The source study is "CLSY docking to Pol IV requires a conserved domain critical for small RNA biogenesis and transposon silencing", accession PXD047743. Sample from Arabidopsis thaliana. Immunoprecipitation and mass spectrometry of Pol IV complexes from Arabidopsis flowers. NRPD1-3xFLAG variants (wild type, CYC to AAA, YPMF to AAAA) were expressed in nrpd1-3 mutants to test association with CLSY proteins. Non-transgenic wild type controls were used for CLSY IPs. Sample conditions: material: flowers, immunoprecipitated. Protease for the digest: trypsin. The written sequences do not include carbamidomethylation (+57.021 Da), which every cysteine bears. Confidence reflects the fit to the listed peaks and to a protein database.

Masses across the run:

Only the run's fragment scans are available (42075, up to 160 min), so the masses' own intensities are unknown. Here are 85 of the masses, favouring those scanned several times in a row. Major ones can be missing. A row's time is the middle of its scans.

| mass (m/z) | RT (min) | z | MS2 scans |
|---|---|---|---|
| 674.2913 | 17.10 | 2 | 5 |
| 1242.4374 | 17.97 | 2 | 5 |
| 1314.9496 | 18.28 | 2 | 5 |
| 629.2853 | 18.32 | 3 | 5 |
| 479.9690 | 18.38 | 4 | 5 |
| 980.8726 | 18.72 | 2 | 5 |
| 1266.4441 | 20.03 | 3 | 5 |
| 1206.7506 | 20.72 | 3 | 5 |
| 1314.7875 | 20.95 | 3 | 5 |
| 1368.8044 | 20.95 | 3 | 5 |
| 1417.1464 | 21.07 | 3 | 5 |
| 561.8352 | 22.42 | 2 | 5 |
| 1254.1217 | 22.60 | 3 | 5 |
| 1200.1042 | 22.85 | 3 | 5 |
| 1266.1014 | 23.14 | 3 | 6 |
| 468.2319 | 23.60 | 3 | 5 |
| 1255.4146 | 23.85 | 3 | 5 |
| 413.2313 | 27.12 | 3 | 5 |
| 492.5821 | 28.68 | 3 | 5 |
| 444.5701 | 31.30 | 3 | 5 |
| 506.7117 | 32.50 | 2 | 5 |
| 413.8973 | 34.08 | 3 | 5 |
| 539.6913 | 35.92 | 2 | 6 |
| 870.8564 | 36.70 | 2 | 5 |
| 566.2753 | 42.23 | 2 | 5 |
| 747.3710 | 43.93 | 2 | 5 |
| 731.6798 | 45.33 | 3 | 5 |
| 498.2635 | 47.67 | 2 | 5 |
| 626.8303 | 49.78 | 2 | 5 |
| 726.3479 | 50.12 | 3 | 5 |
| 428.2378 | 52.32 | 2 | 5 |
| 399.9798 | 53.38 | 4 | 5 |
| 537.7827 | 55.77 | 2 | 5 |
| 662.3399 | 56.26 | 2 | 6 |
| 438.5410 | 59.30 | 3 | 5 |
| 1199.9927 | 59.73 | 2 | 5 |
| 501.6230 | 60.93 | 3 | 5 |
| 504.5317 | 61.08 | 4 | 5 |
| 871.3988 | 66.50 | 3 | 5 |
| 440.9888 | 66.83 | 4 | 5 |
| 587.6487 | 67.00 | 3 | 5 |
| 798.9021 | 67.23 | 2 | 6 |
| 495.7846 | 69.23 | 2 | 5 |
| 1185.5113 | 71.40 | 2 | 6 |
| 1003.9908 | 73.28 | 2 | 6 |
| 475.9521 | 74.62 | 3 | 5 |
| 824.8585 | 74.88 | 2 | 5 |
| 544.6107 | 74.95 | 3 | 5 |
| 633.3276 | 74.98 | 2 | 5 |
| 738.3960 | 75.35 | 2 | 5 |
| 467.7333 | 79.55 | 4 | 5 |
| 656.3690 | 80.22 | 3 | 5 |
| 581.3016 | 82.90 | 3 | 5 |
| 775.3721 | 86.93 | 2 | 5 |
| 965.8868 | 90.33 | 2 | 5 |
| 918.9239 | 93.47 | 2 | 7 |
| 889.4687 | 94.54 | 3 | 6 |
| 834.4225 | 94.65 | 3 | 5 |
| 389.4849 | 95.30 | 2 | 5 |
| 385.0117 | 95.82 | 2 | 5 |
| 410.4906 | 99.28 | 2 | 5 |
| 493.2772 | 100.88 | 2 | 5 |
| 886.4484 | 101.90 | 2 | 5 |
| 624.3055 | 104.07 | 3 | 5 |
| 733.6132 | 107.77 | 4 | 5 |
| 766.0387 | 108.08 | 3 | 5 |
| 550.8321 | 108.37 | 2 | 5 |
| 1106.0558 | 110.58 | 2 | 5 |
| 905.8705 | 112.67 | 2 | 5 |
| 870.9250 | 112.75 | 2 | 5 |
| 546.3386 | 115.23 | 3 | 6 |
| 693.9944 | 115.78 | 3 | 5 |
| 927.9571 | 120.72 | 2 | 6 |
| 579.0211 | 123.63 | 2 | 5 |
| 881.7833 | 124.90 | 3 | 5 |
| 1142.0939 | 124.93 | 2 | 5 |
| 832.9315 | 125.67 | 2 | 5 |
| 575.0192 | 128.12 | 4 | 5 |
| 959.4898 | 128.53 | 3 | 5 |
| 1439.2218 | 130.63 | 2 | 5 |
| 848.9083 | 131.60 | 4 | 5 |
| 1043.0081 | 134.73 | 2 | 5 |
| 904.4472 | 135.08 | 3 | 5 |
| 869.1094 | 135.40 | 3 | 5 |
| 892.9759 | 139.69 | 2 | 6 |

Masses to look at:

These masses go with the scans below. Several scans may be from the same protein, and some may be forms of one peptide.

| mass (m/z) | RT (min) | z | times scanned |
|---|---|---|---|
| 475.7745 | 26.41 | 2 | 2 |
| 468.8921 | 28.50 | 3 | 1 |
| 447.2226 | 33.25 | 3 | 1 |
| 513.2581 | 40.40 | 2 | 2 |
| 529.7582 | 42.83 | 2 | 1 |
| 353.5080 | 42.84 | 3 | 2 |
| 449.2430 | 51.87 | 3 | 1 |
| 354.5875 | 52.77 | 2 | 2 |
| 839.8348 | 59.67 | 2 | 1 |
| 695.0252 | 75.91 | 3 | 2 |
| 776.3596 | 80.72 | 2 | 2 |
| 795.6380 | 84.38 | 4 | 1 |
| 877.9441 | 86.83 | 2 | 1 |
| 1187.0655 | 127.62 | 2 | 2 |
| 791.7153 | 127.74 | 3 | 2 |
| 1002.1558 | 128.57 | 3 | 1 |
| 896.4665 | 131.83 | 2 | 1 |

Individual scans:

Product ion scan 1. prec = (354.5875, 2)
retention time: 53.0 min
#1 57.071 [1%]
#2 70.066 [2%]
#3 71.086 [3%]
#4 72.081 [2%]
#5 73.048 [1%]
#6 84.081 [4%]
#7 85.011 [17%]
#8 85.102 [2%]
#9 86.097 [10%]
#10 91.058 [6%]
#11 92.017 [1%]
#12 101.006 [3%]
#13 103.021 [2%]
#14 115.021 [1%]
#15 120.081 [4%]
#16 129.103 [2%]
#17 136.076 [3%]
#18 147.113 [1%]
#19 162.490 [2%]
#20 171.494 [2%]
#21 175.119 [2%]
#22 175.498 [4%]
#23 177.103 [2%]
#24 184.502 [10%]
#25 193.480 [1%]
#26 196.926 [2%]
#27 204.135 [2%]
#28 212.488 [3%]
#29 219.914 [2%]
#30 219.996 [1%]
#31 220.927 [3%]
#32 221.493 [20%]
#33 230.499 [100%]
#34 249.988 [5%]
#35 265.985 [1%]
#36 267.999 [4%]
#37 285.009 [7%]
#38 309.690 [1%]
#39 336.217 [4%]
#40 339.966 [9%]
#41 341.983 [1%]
Best candidate: unknown

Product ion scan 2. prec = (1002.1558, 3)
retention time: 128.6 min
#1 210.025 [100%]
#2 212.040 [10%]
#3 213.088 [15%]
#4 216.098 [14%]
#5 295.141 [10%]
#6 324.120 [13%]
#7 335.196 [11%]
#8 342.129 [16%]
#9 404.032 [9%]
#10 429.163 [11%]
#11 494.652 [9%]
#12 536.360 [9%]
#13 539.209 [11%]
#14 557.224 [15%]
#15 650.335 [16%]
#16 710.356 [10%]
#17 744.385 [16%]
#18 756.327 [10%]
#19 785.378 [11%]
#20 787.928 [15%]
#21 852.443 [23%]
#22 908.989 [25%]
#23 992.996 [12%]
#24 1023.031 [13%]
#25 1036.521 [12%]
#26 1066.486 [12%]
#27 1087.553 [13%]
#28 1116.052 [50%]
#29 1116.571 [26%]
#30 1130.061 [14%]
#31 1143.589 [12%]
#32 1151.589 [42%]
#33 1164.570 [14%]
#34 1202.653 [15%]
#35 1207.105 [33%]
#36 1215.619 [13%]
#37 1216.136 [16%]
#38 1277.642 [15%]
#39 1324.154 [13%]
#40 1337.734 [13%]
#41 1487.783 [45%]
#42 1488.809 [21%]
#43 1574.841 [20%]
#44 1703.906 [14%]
Best candidate: ETESQQAGEDLLESPLLQEEKSIDSTK, 0.99
What each peak is:
mz,ion
1116.052,y20++
1487.783,y13+
1151.589,y21++
1207.105,y22-NH3++
908.989,y16++
852.443,y15++
1574.841,y14+
342.129,b3-H2O+
650.335,y6+
787.928,y14++
213.088,b2-H2O+
557.224,b5-H2O+
1277.642,y11+
1164.570,y10+
216.098,internal-SQ
1023.031,y18++
1215.619,y22++
1087.553,y19++
1036.521,y9+
429.163,b4-H2O+
335.196,y3+
756.327,b7-H2O+

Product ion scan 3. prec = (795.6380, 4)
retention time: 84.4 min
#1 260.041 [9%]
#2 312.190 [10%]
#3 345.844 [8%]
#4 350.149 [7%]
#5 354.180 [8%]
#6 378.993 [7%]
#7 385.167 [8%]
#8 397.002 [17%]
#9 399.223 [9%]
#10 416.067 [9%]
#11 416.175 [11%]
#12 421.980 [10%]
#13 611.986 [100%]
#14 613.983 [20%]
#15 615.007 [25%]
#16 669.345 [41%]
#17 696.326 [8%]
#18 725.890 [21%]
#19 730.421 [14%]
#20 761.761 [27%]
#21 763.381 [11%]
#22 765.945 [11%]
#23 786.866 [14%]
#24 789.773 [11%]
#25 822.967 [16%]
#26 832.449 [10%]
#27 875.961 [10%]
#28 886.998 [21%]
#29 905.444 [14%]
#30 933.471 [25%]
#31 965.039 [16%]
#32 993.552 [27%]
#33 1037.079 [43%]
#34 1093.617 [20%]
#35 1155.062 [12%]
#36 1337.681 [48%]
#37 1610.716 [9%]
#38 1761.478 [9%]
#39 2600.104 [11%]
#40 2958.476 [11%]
Best candidate: ATTEQSGPVGGDN[Deamidated]VDSNVLPYCSINKAEKK, 0.30 or ATTEQSGPVGGDNVDSNVLPYCSINKAEKK picked at isotope +1, 0.30
The 1 Da shift has two readings: isotope or deamidation.
What each peak is (top candidate):
mz,ion
1337.681,y11+
669.345,y11++
933.471,y16++
725.890,y12++
1155.062,y21++
416.175,internal-VDSN
832.449,y14++
875.961,y15++
385.167,b4-H2O+

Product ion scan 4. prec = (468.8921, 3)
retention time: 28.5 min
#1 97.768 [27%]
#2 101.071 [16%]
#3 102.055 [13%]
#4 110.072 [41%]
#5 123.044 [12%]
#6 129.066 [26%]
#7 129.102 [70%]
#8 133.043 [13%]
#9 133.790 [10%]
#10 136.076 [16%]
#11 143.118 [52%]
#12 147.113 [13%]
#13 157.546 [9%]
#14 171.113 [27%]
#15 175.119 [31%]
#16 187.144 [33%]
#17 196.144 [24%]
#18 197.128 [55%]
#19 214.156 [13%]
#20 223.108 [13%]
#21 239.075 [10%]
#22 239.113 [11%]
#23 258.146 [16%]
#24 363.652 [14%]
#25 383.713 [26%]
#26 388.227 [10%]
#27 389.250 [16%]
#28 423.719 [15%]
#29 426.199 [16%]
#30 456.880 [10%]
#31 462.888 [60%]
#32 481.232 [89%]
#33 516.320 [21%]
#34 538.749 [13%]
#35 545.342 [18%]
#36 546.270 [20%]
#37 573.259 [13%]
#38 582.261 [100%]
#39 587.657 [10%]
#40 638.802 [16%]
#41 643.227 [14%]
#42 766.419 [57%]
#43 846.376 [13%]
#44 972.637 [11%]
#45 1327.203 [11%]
Best candidate: QISDDRGSSHFR, 0.99
What each peak is:
mz,ion
582.261,y10++
481.232,y8++
462.888,p-H2O+++
110.072,Imm-H
175.119,y1+
101.071,a1+
638.802,y11++
426.199,b4-H2O+
423.719,y7++
538.749,y9++
573.259,y10-H2O++
214.156,a2+

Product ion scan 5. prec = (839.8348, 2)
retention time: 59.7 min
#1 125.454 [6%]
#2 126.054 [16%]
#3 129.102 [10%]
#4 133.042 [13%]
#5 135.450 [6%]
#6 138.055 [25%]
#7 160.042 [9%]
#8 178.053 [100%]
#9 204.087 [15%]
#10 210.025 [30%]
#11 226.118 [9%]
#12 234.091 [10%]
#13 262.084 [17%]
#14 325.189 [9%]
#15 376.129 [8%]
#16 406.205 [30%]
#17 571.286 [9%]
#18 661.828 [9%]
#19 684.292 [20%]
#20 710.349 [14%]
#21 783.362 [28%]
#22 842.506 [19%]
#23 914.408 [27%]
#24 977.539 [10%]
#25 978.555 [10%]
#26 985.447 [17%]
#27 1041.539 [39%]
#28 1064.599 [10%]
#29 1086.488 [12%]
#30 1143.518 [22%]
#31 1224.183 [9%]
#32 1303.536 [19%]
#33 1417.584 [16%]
Best candidate: CTNCGTAMVYDSGSR, 0.99
What each peak is:
mz,ion
406.205,y4+
783.362,y7+
914.408,y8+
1143.518,y11+
684.292,y6+
1303.536,y12+
985.447,y9+
262.084,b2+
1417.584,y13+
133.042,a1+
1086.488,y10+
234.091,a2+
376.129,b3+

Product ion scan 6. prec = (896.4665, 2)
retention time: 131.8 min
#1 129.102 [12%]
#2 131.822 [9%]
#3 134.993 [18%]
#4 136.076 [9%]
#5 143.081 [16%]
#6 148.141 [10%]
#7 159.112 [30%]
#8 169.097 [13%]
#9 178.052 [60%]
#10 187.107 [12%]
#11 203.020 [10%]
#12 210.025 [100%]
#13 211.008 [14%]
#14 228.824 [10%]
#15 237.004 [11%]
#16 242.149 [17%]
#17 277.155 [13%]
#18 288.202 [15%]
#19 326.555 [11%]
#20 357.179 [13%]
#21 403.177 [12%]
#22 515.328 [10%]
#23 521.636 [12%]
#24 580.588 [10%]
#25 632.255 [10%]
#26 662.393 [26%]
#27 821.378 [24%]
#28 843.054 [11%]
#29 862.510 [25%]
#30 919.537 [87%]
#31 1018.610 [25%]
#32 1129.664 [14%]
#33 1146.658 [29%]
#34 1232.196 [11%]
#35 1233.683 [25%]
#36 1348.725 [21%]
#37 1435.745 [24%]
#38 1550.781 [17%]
Best candidate: AAVDSN[Deamidated]SQVGSIFQVLR, 0.99
What each peak is:
mz,ion
919.537,y8+
1146.658,y10+
662.393,y5+
1018.610,y9+
1233.683,y11+
862.510,y7+
1435.745,y13+
1348.725,y12+
242.149,b3+
1550.781,y14+
143.081,b2+
288.202,y2+
357.179,b4+
515.328,y4+

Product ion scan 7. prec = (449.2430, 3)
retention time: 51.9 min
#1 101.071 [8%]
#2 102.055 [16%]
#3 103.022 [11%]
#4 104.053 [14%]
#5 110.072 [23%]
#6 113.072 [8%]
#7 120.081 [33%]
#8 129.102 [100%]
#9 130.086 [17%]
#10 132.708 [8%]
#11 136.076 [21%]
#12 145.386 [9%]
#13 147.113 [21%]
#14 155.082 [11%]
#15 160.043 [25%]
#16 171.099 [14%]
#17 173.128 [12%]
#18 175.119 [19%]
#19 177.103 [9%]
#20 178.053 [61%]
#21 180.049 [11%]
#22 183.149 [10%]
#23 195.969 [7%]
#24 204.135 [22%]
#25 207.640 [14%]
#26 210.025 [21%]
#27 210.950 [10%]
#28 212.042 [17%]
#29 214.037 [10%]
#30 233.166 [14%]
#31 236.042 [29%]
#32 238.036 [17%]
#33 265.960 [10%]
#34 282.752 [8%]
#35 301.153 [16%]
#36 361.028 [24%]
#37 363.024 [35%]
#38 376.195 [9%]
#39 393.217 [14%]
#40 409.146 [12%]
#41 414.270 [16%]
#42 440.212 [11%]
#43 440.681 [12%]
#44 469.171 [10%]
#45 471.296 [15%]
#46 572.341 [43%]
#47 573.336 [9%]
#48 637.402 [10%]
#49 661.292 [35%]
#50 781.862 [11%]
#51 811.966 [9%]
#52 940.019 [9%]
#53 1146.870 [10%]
Best candidate: GEMKGSAITGPIGK, 0.90
What each peak is:
mz,ion
129.102,y1-H2O+
572.341,y6+
661.292,b7+
204.135,y2+
147.113,y1+
130.086,y1-NH3+
102.055,Imm-E
414.270,y4+
471.296,y5+
104.053,Imm-M
207.640,y4++

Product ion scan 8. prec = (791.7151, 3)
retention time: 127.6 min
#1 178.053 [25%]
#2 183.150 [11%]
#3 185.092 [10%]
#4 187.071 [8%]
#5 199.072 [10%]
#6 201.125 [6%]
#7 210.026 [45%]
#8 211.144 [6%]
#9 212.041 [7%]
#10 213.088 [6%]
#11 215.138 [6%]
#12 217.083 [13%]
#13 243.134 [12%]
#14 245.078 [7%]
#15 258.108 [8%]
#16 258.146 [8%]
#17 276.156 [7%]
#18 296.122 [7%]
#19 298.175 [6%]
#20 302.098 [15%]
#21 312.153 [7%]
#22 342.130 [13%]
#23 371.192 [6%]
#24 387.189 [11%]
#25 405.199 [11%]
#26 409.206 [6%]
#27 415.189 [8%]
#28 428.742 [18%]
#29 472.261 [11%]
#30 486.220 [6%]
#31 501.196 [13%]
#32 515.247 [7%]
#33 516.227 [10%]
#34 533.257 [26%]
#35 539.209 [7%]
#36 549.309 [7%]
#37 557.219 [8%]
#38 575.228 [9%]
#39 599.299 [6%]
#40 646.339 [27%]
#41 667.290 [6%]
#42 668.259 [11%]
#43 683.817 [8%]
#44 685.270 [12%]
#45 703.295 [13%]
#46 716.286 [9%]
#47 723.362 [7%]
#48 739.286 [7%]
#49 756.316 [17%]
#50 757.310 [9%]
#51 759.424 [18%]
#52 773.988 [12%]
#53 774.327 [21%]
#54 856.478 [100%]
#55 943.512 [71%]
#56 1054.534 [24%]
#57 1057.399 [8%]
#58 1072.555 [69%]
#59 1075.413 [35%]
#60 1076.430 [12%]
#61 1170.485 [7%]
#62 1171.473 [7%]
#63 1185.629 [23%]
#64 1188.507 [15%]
Compared with scan 2, this peptide measures about 631.32 Da lighter. Moved by the same mass, divided by the ion's charge: that scan's y9+ to 405.199 (y3+ here), y10+ to 533.257 (y4+ here), y13+ to 856.478 (y7+ here), y14+ to 943.512 (y8+ here), y14++ to 472.261 (y8++ here).
Best candidate: ETESQQAGEDLLESPLLQEEK, 0.99
What each peak is:
mz,ion
856.478,y7+
943.512,y8+
1072.555,y9+
1075.413,b10+
646.339,y5+
533.257,y4+
1054.534,y9-H2O+
1185.629,y10+
774.327,b7+
428.742,y7++
759.424,y6+
756.316,b7-H2O+
302.098,internal-GED
1188.507,b11+
217.083,internal-ES
703.295,b6+
342.130,b3-H2O+
243.134,internal-LE
685.270,b6-H2O+
405.199,y3+
472.261,y8++
387.189,y3-H2O+
183.150,internal-PL-CO
185.092,internal-SP
199.072,internal-ES-H2O
516.227,y4-NH3+
575.228,b5+
757.310,b7-NH3+
187.071,internal-GE
258.108,internal-QE
1057.399,b10-H2O+
258.146,y2-H2O+
557.219,b5-H2O+
276.156,y2+
1170.485,b11-H2O+
515.247,y4-H2O+
245.078,internal-ED
1171.473,b11-NH3+
213.088,b2-H2O+
211.144,internal-PL
215.138,internal-LE-CO
298.175,internal-SPL
371.192,internal-LQE

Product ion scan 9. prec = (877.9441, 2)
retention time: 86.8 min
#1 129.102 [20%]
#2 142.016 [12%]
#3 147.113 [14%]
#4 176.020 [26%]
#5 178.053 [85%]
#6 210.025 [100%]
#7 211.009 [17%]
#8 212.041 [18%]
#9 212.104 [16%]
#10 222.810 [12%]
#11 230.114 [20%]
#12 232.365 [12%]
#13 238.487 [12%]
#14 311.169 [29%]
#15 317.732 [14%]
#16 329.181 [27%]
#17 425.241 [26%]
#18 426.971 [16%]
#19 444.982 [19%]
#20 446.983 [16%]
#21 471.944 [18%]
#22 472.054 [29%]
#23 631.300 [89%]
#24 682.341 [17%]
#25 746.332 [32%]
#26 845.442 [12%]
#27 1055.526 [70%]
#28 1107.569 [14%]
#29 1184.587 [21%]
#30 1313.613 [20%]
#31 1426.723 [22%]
Best candidate: QTVIEEPVIDPNSGEK, 0.99
What each peak is:
mz,ion
631.300,y6+
1055.526,y10+
746.332,y7+
311.169,b3-H2O+
329.181,b3+
425.241,b4-NH3+
1426.723,y13+
1184.587,y11+
1313.613,y12+
230.114,b2+
129.102,y1-H2O+
682.341,b6-H2O+
212.104,b2-H2O+
1107.569,b10-NH3+
147.113,y1+

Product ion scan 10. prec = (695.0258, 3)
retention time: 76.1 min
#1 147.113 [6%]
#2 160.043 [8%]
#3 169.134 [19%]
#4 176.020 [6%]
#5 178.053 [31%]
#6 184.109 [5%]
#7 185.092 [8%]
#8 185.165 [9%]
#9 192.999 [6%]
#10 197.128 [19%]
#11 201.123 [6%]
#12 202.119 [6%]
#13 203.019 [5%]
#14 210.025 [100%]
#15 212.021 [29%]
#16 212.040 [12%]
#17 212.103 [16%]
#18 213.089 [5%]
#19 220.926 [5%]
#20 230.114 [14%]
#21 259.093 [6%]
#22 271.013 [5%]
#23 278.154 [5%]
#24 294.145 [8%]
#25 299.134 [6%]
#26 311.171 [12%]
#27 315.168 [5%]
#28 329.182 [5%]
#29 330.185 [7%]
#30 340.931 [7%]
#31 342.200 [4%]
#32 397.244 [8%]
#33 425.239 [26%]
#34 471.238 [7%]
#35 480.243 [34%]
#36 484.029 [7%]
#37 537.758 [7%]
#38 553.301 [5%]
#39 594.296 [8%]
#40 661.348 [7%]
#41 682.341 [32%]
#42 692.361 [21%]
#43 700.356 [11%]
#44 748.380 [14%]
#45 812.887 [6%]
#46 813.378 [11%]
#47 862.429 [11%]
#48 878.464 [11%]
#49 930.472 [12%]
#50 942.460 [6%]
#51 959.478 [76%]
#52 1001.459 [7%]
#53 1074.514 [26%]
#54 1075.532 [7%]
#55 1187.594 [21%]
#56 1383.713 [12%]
Compared with scan 9, this peptide measures about 328.18 Da heavier. Recurring here: that scan's b2+, b3+ and y1+. Moved by the same mass: that scan's y6+ to 959.478 (y9+ here), y7+ to 1074.514 (y10+ here), y10+ to 1383.713 (y13+ here).
Best candidate: QTVIEEPVIDPNSGEKAEK, 0.99
What each peak is:
mz,ion
959.478,y9+
480.243,y9++
682.341,b6-H2O+
425.239,b4-NH3+
1074.514,y10+
1187.594,y11+
692.361,y13++
197.128,internal-PV
169.134,internal-PV-CO
212.103,b2-H2O+
748.380,y7+
230.114,b2+
311.171,b3-H2O+
1383.713,y13+
700.356,b6+
862.429,y8+
878.464,b8-H2O+
594.296,y11++
537.758,y10++
471.238,y9-H2O++
661.348,y6+
812.887,y15-NH3++
942.460,y9-NH3+
259.093,internal-EE
147.113,y1+
201.123,internal-TV
202.119,a2+
299.134,internal-PNS
329.182,b3+
553.301,b5-H2O+
315.168,internal-GEK
213.089,b2-NH3+
342.200,internal-VIE

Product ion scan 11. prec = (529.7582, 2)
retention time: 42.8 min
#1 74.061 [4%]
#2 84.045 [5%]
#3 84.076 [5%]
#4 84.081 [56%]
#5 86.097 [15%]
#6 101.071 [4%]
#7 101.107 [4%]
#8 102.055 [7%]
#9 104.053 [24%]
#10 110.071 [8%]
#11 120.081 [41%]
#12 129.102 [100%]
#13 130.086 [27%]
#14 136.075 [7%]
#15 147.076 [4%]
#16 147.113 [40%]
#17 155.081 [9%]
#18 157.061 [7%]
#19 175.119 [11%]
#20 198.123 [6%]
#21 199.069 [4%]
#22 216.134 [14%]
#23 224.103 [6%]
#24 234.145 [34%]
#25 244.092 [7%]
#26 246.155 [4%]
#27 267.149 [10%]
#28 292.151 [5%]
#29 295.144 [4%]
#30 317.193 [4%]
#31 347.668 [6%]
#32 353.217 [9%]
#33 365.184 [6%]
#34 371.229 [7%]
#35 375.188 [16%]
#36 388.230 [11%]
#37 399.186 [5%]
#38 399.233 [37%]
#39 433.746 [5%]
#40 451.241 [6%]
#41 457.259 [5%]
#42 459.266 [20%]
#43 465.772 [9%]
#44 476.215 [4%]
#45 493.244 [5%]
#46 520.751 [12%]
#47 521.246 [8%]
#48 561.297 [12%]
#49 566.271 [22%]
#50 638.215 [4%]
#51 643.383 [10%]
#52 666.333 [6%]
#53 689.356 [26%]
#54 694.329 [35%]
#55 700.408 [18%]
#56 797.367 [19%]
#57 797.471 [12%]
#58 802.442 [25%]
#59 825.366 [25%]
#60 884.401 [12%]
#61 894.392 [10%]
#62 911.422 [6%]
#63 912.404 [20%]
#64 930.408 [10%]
Best candidate: FFRDQMSK, 0.99
What each peak is:
mz,ion
129.102,y1-H2O+
84.081,Imm-K-NH3
120.081,Imm-F
147.113,y1+
694.329,b5+
234.145,y2+
130.086,y1-NH3+
825.366,b6+
104.053,Imm-M
566.271,b4+
912.404,b7+
216.134,y2-H2O+
520.751,p-H2O++
884.401,a7+
267.149,a2+
894.392,b7-H2O+
521.246,p-NH3++
365.184,y3+
347.668,b5++
666.333,a5+
451.241,b3+
493.244,y4+
84.045,Imm-Q-NH3
101.107,Imm-K
101.071,Imm-Q
476.215,y4-NH3+
295.144,b2+

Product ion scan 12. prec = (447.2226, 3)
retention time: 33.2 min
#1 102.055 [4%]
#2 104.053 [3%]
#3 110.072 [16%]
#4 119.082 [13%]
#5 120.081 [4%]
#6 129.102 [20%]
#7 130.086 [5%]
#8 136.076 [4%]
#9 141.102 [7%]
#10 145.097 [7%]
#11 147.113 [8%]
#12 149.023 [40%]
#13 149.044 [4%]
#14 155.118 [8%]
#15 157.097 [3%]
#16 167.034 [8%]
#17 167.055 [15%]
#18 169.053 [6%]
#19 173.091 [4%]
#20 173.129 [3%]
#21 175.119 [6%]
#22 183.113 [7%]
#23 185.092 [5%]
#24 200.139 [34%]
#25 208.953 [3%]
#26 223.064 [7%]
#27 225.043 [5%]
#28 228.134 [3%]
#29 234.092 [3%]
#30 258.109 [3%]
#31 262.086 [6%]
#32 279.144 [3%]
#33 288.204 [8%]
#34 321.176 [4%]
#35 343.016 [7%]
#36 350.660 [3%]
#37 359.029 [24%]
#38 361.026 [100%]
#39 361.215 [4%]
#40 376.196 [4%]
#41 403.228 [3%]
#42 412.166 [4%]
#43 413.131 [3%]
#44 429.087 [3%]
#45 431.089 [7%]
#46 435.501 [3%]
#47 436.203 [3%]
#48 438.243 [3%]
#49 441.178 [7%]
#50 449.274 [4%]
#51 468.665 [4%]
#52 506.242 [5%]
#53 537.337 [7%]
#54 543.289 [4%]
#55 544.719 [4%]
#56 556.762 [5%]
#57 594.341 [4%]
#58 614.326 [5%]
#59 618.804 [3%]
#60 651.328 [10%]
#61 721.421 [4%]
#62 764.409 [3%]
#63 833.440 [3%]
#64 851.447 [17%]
Best candidate: NITCSLSDKSSK, 0.99
What each peak is:
mz,ion
200.139,a2+
129.102,y1-H2O+
851.447,y8+
651.328,y6+
147.113,y1+
506.242,y9++
130.086,y1-NH3+
556.762,y10++
321.176,y3+
449.274,y4+
764.409,y7+
228.134,b2+
833.440,y8-H2O+

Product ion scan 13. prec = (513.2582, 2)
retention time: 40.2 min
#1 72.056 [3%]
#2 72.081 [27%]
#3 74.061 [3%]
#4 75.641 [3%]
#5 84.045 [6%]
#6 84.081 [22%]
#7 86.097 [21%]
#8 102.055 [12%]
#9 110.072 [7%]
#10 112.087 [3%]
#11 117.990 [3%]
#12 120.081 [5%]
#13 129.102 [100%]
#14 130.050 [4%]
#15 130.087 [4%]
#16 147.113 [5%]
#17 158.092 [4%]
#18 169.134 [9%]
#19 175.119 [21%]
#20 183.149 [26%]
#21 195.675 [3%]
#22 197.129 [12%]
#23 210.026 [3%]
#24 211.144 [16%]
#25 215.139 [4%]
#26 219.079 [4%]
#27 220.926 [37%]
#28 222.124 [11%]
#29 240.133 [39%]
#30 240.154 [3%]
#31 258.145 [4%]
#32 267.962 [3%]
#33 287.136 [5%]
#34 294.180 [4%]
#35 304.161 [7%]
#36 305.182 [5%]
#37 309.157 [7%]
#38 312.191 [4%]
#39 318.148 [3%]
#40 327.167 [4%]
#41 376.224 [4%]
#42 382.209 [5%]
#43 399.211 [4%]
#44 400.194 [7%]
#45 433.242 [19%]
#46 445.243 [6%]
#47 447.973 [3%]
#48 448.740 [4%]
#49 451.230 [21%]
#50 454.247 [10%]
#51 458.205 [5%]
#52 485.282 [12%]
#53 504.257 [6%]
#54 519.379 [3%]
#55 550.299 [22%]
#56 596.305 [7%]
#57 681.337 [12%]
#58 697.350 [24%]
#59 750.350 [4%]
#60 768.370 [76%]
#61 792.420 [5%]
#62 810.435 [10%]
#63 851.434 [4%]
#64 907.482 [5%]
Best candidate: EKSMVFER, 0.99
What each peak is:
mz,ion
768.370,y6+
240.133,b2-H2O+
72.081,Imm-V
550.299,y4+
84.081,Imm-K-NH3
451.230,y3+
175.119,y1+
681.337,y5+
102.055,a1+
304.161,y2+
84.045,Imm-E-H2O
504.257,p-H2O++
120.081,Imm-F
287.136,y2-NH3+
458.205,b4-H2O+
258.145,b2+
158.092,y1-NH3+
448.740,y7++
327.167,b3-H2O+
112.087,Imm-R-NH3
318.148,internal-SMV

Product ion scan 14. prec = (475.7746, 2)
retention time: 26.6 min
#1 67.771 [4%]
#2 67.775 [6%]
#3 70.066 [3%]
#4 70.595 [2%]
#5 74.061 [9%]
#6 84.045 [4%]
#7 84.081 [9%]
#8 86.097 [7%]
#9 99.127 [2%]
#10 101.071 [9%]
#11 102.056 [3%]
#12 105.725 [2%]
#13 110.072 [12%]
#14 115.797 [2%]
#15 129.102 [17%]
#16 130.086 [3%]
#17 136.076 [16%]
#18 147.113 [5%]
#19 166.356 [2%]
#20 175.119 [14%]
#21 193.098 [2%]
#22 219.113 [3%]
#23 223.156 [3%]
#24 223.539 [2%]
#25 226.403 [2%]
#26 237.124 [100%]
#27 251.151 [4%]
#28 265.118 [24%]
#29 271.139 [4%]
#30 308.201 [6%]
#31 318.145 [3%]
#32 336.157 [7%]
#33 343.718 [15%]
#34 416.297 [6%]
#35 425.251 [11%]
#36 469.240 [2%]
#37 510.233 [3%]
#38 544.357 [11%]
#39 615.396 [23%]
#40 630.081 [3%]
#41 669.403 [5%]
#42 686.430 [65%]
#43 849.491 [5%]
Best candidate: TYAAQIKR, 0.99
What each peak is:
mz,ion
237.124,a2+
686.430,y6+
265.118,b2+
615.396,y5+
136.076,Imm-Y
343.718,y6++
175.119,y1+
544.357,y4+
425.251,y7++
101.071,Imm-Q
74.061,a1+
84.081,Imm-K-NH3
336.157,b3+
86.097,Imm-L/I
308.201,y5++
416.297,y3+
669.403,y6-NH3+
849.491,y7+
84.045,Imm-Q-NH3
271.139,internal-AAQ
318.145,b3-H2O+

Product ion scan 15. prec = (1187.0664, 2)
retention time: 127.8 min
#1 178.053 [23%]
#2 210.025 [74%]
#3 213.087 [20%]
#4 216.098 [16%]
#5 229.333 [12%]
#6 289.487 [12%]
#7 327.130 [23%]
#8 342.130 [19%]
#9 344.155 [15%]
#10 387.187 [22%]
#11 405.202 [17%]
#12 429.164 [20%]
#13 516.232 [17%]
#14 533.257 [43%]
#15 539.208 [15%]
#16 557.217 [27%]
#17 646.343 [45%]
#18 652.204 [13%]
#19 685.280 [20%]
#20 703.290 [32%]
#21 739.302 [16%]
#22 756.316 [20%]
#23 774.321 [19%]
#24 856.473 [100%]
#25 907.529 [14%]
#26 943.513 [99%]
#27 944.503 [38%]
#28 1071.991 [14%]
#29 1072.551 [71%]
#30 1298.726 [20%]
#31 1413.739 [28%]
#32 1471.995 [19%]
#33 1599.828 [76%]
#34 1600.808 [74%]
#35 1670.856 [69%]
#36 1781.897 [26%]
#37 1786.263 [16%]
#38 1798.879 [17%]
The same neutral mass as scan 8, at another charge and at about the same time. The peaks in common include that scan's b6+, b7+, y3+, y4+, y5+, y7+, y8+ and y9+.
Best candidate: ETESQQAGEDLLESPLLQEEK, 0.99
What each peak is:
mz,ion
856.473,y7+
943.513,y8+
1599.828,y14+
1072.551,y9+
1670.856,y15+
646.343,y5+
533.257,y4+
703.290,b6+
1413.739,y12+
557.217,b5-H2O+
1781.897,y16-NH3+
387.187,y3-H2O+
685.280,b6-H2O+
429.164,b4-H2O+
756.316,b7-H2O+
213.087,b2-H2O+
1298.726,y11+
774.321,b7+
342.130,b3-H2O+
516.232,y4-NH3+
1798.879,y16+
405.202,y3+
216.098,internal-SQ
344.155,internal-SQQ

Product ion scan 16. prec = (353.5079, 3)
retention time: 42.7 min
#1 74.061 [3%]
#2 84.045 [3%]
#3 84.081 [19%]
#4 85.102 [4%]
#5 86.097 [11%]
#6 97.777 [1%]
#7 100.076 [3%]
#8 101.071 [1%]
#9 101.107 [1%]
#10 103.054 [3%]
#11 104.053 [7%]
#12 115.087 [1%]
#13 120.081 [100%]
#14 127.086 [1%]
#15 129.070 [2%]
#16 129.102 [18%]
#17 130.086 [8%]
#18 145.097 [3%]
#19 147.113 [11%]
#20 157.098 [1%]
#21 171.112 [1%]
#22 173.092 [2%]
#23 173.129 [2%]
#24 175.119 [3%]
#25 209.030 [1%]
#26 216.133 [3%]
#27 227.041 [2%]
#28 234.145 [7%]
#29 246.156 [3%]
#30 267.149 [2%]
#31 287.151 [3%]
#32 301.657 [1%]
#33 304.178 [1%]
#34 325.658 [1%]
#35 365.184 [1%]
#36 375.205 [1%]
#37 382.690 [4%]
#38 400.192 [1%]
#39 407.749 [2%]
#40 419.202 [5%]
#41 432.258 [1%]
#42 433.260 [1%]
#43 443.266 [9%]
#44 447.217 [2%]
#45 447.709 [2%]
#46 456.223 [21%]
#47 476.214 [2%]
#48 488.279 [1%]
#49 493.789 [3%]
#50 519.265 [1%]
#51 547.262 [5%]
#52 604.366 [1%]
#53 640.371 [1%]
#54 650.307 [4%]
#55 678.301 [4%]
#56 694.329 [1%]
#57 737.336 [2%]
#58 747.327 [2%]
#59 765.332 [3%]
Same neutral mass as scan 11, in a different charge state and at about the same time. Recurring here: scan 11's b5+, y1+, y2+ and y3+.
Best candidate: FFRDQMSK, 0.95
What each peak is:
mz,ion
120.081,Imm-F
456.223,y7++
84.081,Imm-K-NH3
129.102,y1-H2O+
147.113,y1+
130.086,y1-NH3+
104.053,Imm-M
234.145,y2+
547.262,internal-FRDQ
419.202,internal-FRD
382.690,y6++
216.133,y2-H2O+
74.061,y1++
84.045,Imm-Q-NH3
267.149,a2+
447.217,y7-H2O++
476.214,y4-NH3+
101.107,Imm-K
400.192,internal-RDQ
694.329,b5+
101.071,Imm-Q
365.184,y3+
304.178,internal-FR

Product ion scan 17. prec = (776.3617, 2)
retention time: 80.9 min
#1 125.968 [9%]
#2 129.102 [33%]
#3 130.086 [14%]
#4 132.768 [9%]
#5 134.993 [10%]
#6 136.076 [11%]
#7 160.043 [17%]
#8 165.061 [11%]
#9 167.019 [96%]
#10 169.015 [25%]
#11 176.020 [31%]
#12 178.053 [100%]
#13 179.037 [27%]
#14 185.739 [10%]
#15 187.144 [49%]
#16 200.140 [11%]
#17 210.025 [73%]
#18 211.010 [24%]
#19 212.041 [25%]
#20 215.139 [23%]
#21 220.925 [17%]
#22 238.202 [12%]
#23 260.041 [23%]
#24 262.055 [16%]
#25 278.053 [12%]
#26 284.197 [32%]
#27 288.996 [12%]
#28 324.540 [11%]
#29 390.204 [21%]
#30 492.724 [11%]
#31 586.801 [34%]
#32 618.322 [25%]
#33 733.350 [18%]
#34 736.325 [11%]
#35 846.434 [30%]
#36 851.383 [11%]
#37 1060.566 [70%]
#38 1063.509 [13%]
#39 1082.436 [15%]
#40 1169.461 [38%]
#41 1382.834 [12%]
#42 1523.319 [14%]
Best candidate: LGLVSCADSCVGDAK, 0.90
What each peak is:
mz,ion
1169.461,y11+
129.102,y1-H2O+
284.197,b3+
390.204,y4+
1082.436,y10+
130.086,y1-NH3+
200.140,y2-H2O+
736.325,y7+

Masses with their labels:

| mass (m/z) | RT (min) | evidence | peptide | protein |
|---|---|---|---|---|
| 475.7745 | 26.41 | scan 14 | TYAAQIKR | VHA-a3 (or a close relative) |
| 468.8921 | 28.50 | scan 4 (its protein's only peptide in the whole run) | QISDDRGSSHFR | hypothetical protein (A0A7G2FC70) (rests on one peptide) |
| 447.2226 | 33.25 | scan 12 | NITCSLSDKSSK | ABCG7 |
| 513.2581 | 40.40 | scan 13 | EKSMVFER | VHA-a3 (or a close relative) |
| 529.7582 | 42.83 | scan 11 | FFRDQMSK | VHA-a3 |
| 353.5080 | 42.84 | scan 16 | FFRDQMSK | VHA-a3 |
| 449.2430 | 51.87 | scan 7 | GEMKGSAITGPIGK | RPL23A |
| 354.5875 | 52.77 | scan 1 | unknown | - |
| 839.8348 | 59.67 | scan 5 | CTNCGTAMVYDSGSR | PGRL1A |
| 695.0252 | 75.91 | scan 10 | QTVIEEPVIDPNSGEKAEK | VHA-a3 |
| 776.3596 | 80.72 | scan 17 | LGLVSCADSCVGDAK | ABCG7 |
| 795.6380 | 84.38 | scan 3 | ATTEQSGPVGGDN[Deamidated]VDSNVLPYCSINKAEKK (only a guess) | PGRL1A, if the peptide is right |
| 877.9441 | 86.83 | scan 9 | QTVIEEPVIDPNSGEK | VHA-a3 |
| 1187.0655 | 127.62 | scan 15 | ETESQQAGEDLLESPLLQEEK | VHA-a3 |
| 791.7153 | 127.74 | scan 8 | ETESQQAGEDLLESPLLQEEK | VHA-a3 |
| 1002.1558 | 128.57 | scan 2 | ETESQQAGEDLLESPLLQEEKSIDSTK | VHA-a3 |
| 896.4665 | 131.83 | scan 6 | AAVDSN[Deamidated]SQVGSIFQVLR | VHA-a3 (or a close relative) |

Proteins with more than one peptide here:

- Scans 2, 6, 8, 9, 10, 11, 13, 14, 15 and 16: 8 peptides of V-type proton ATPase subunit a3 (VHA-a3, Q8W4S4). These scans cover residues 62-69, 79-86, 161-187, 201-208, 222-240 and 363-379 of its 821 residues. 3 of the peptides could also come from a close relative.
- Scans 12 and 17: 2 peptides of ABC transporter G family member 7 (ABCG7, Q9ZU35). These scans cover residues 74-85 and 198-212 of its 725 residues.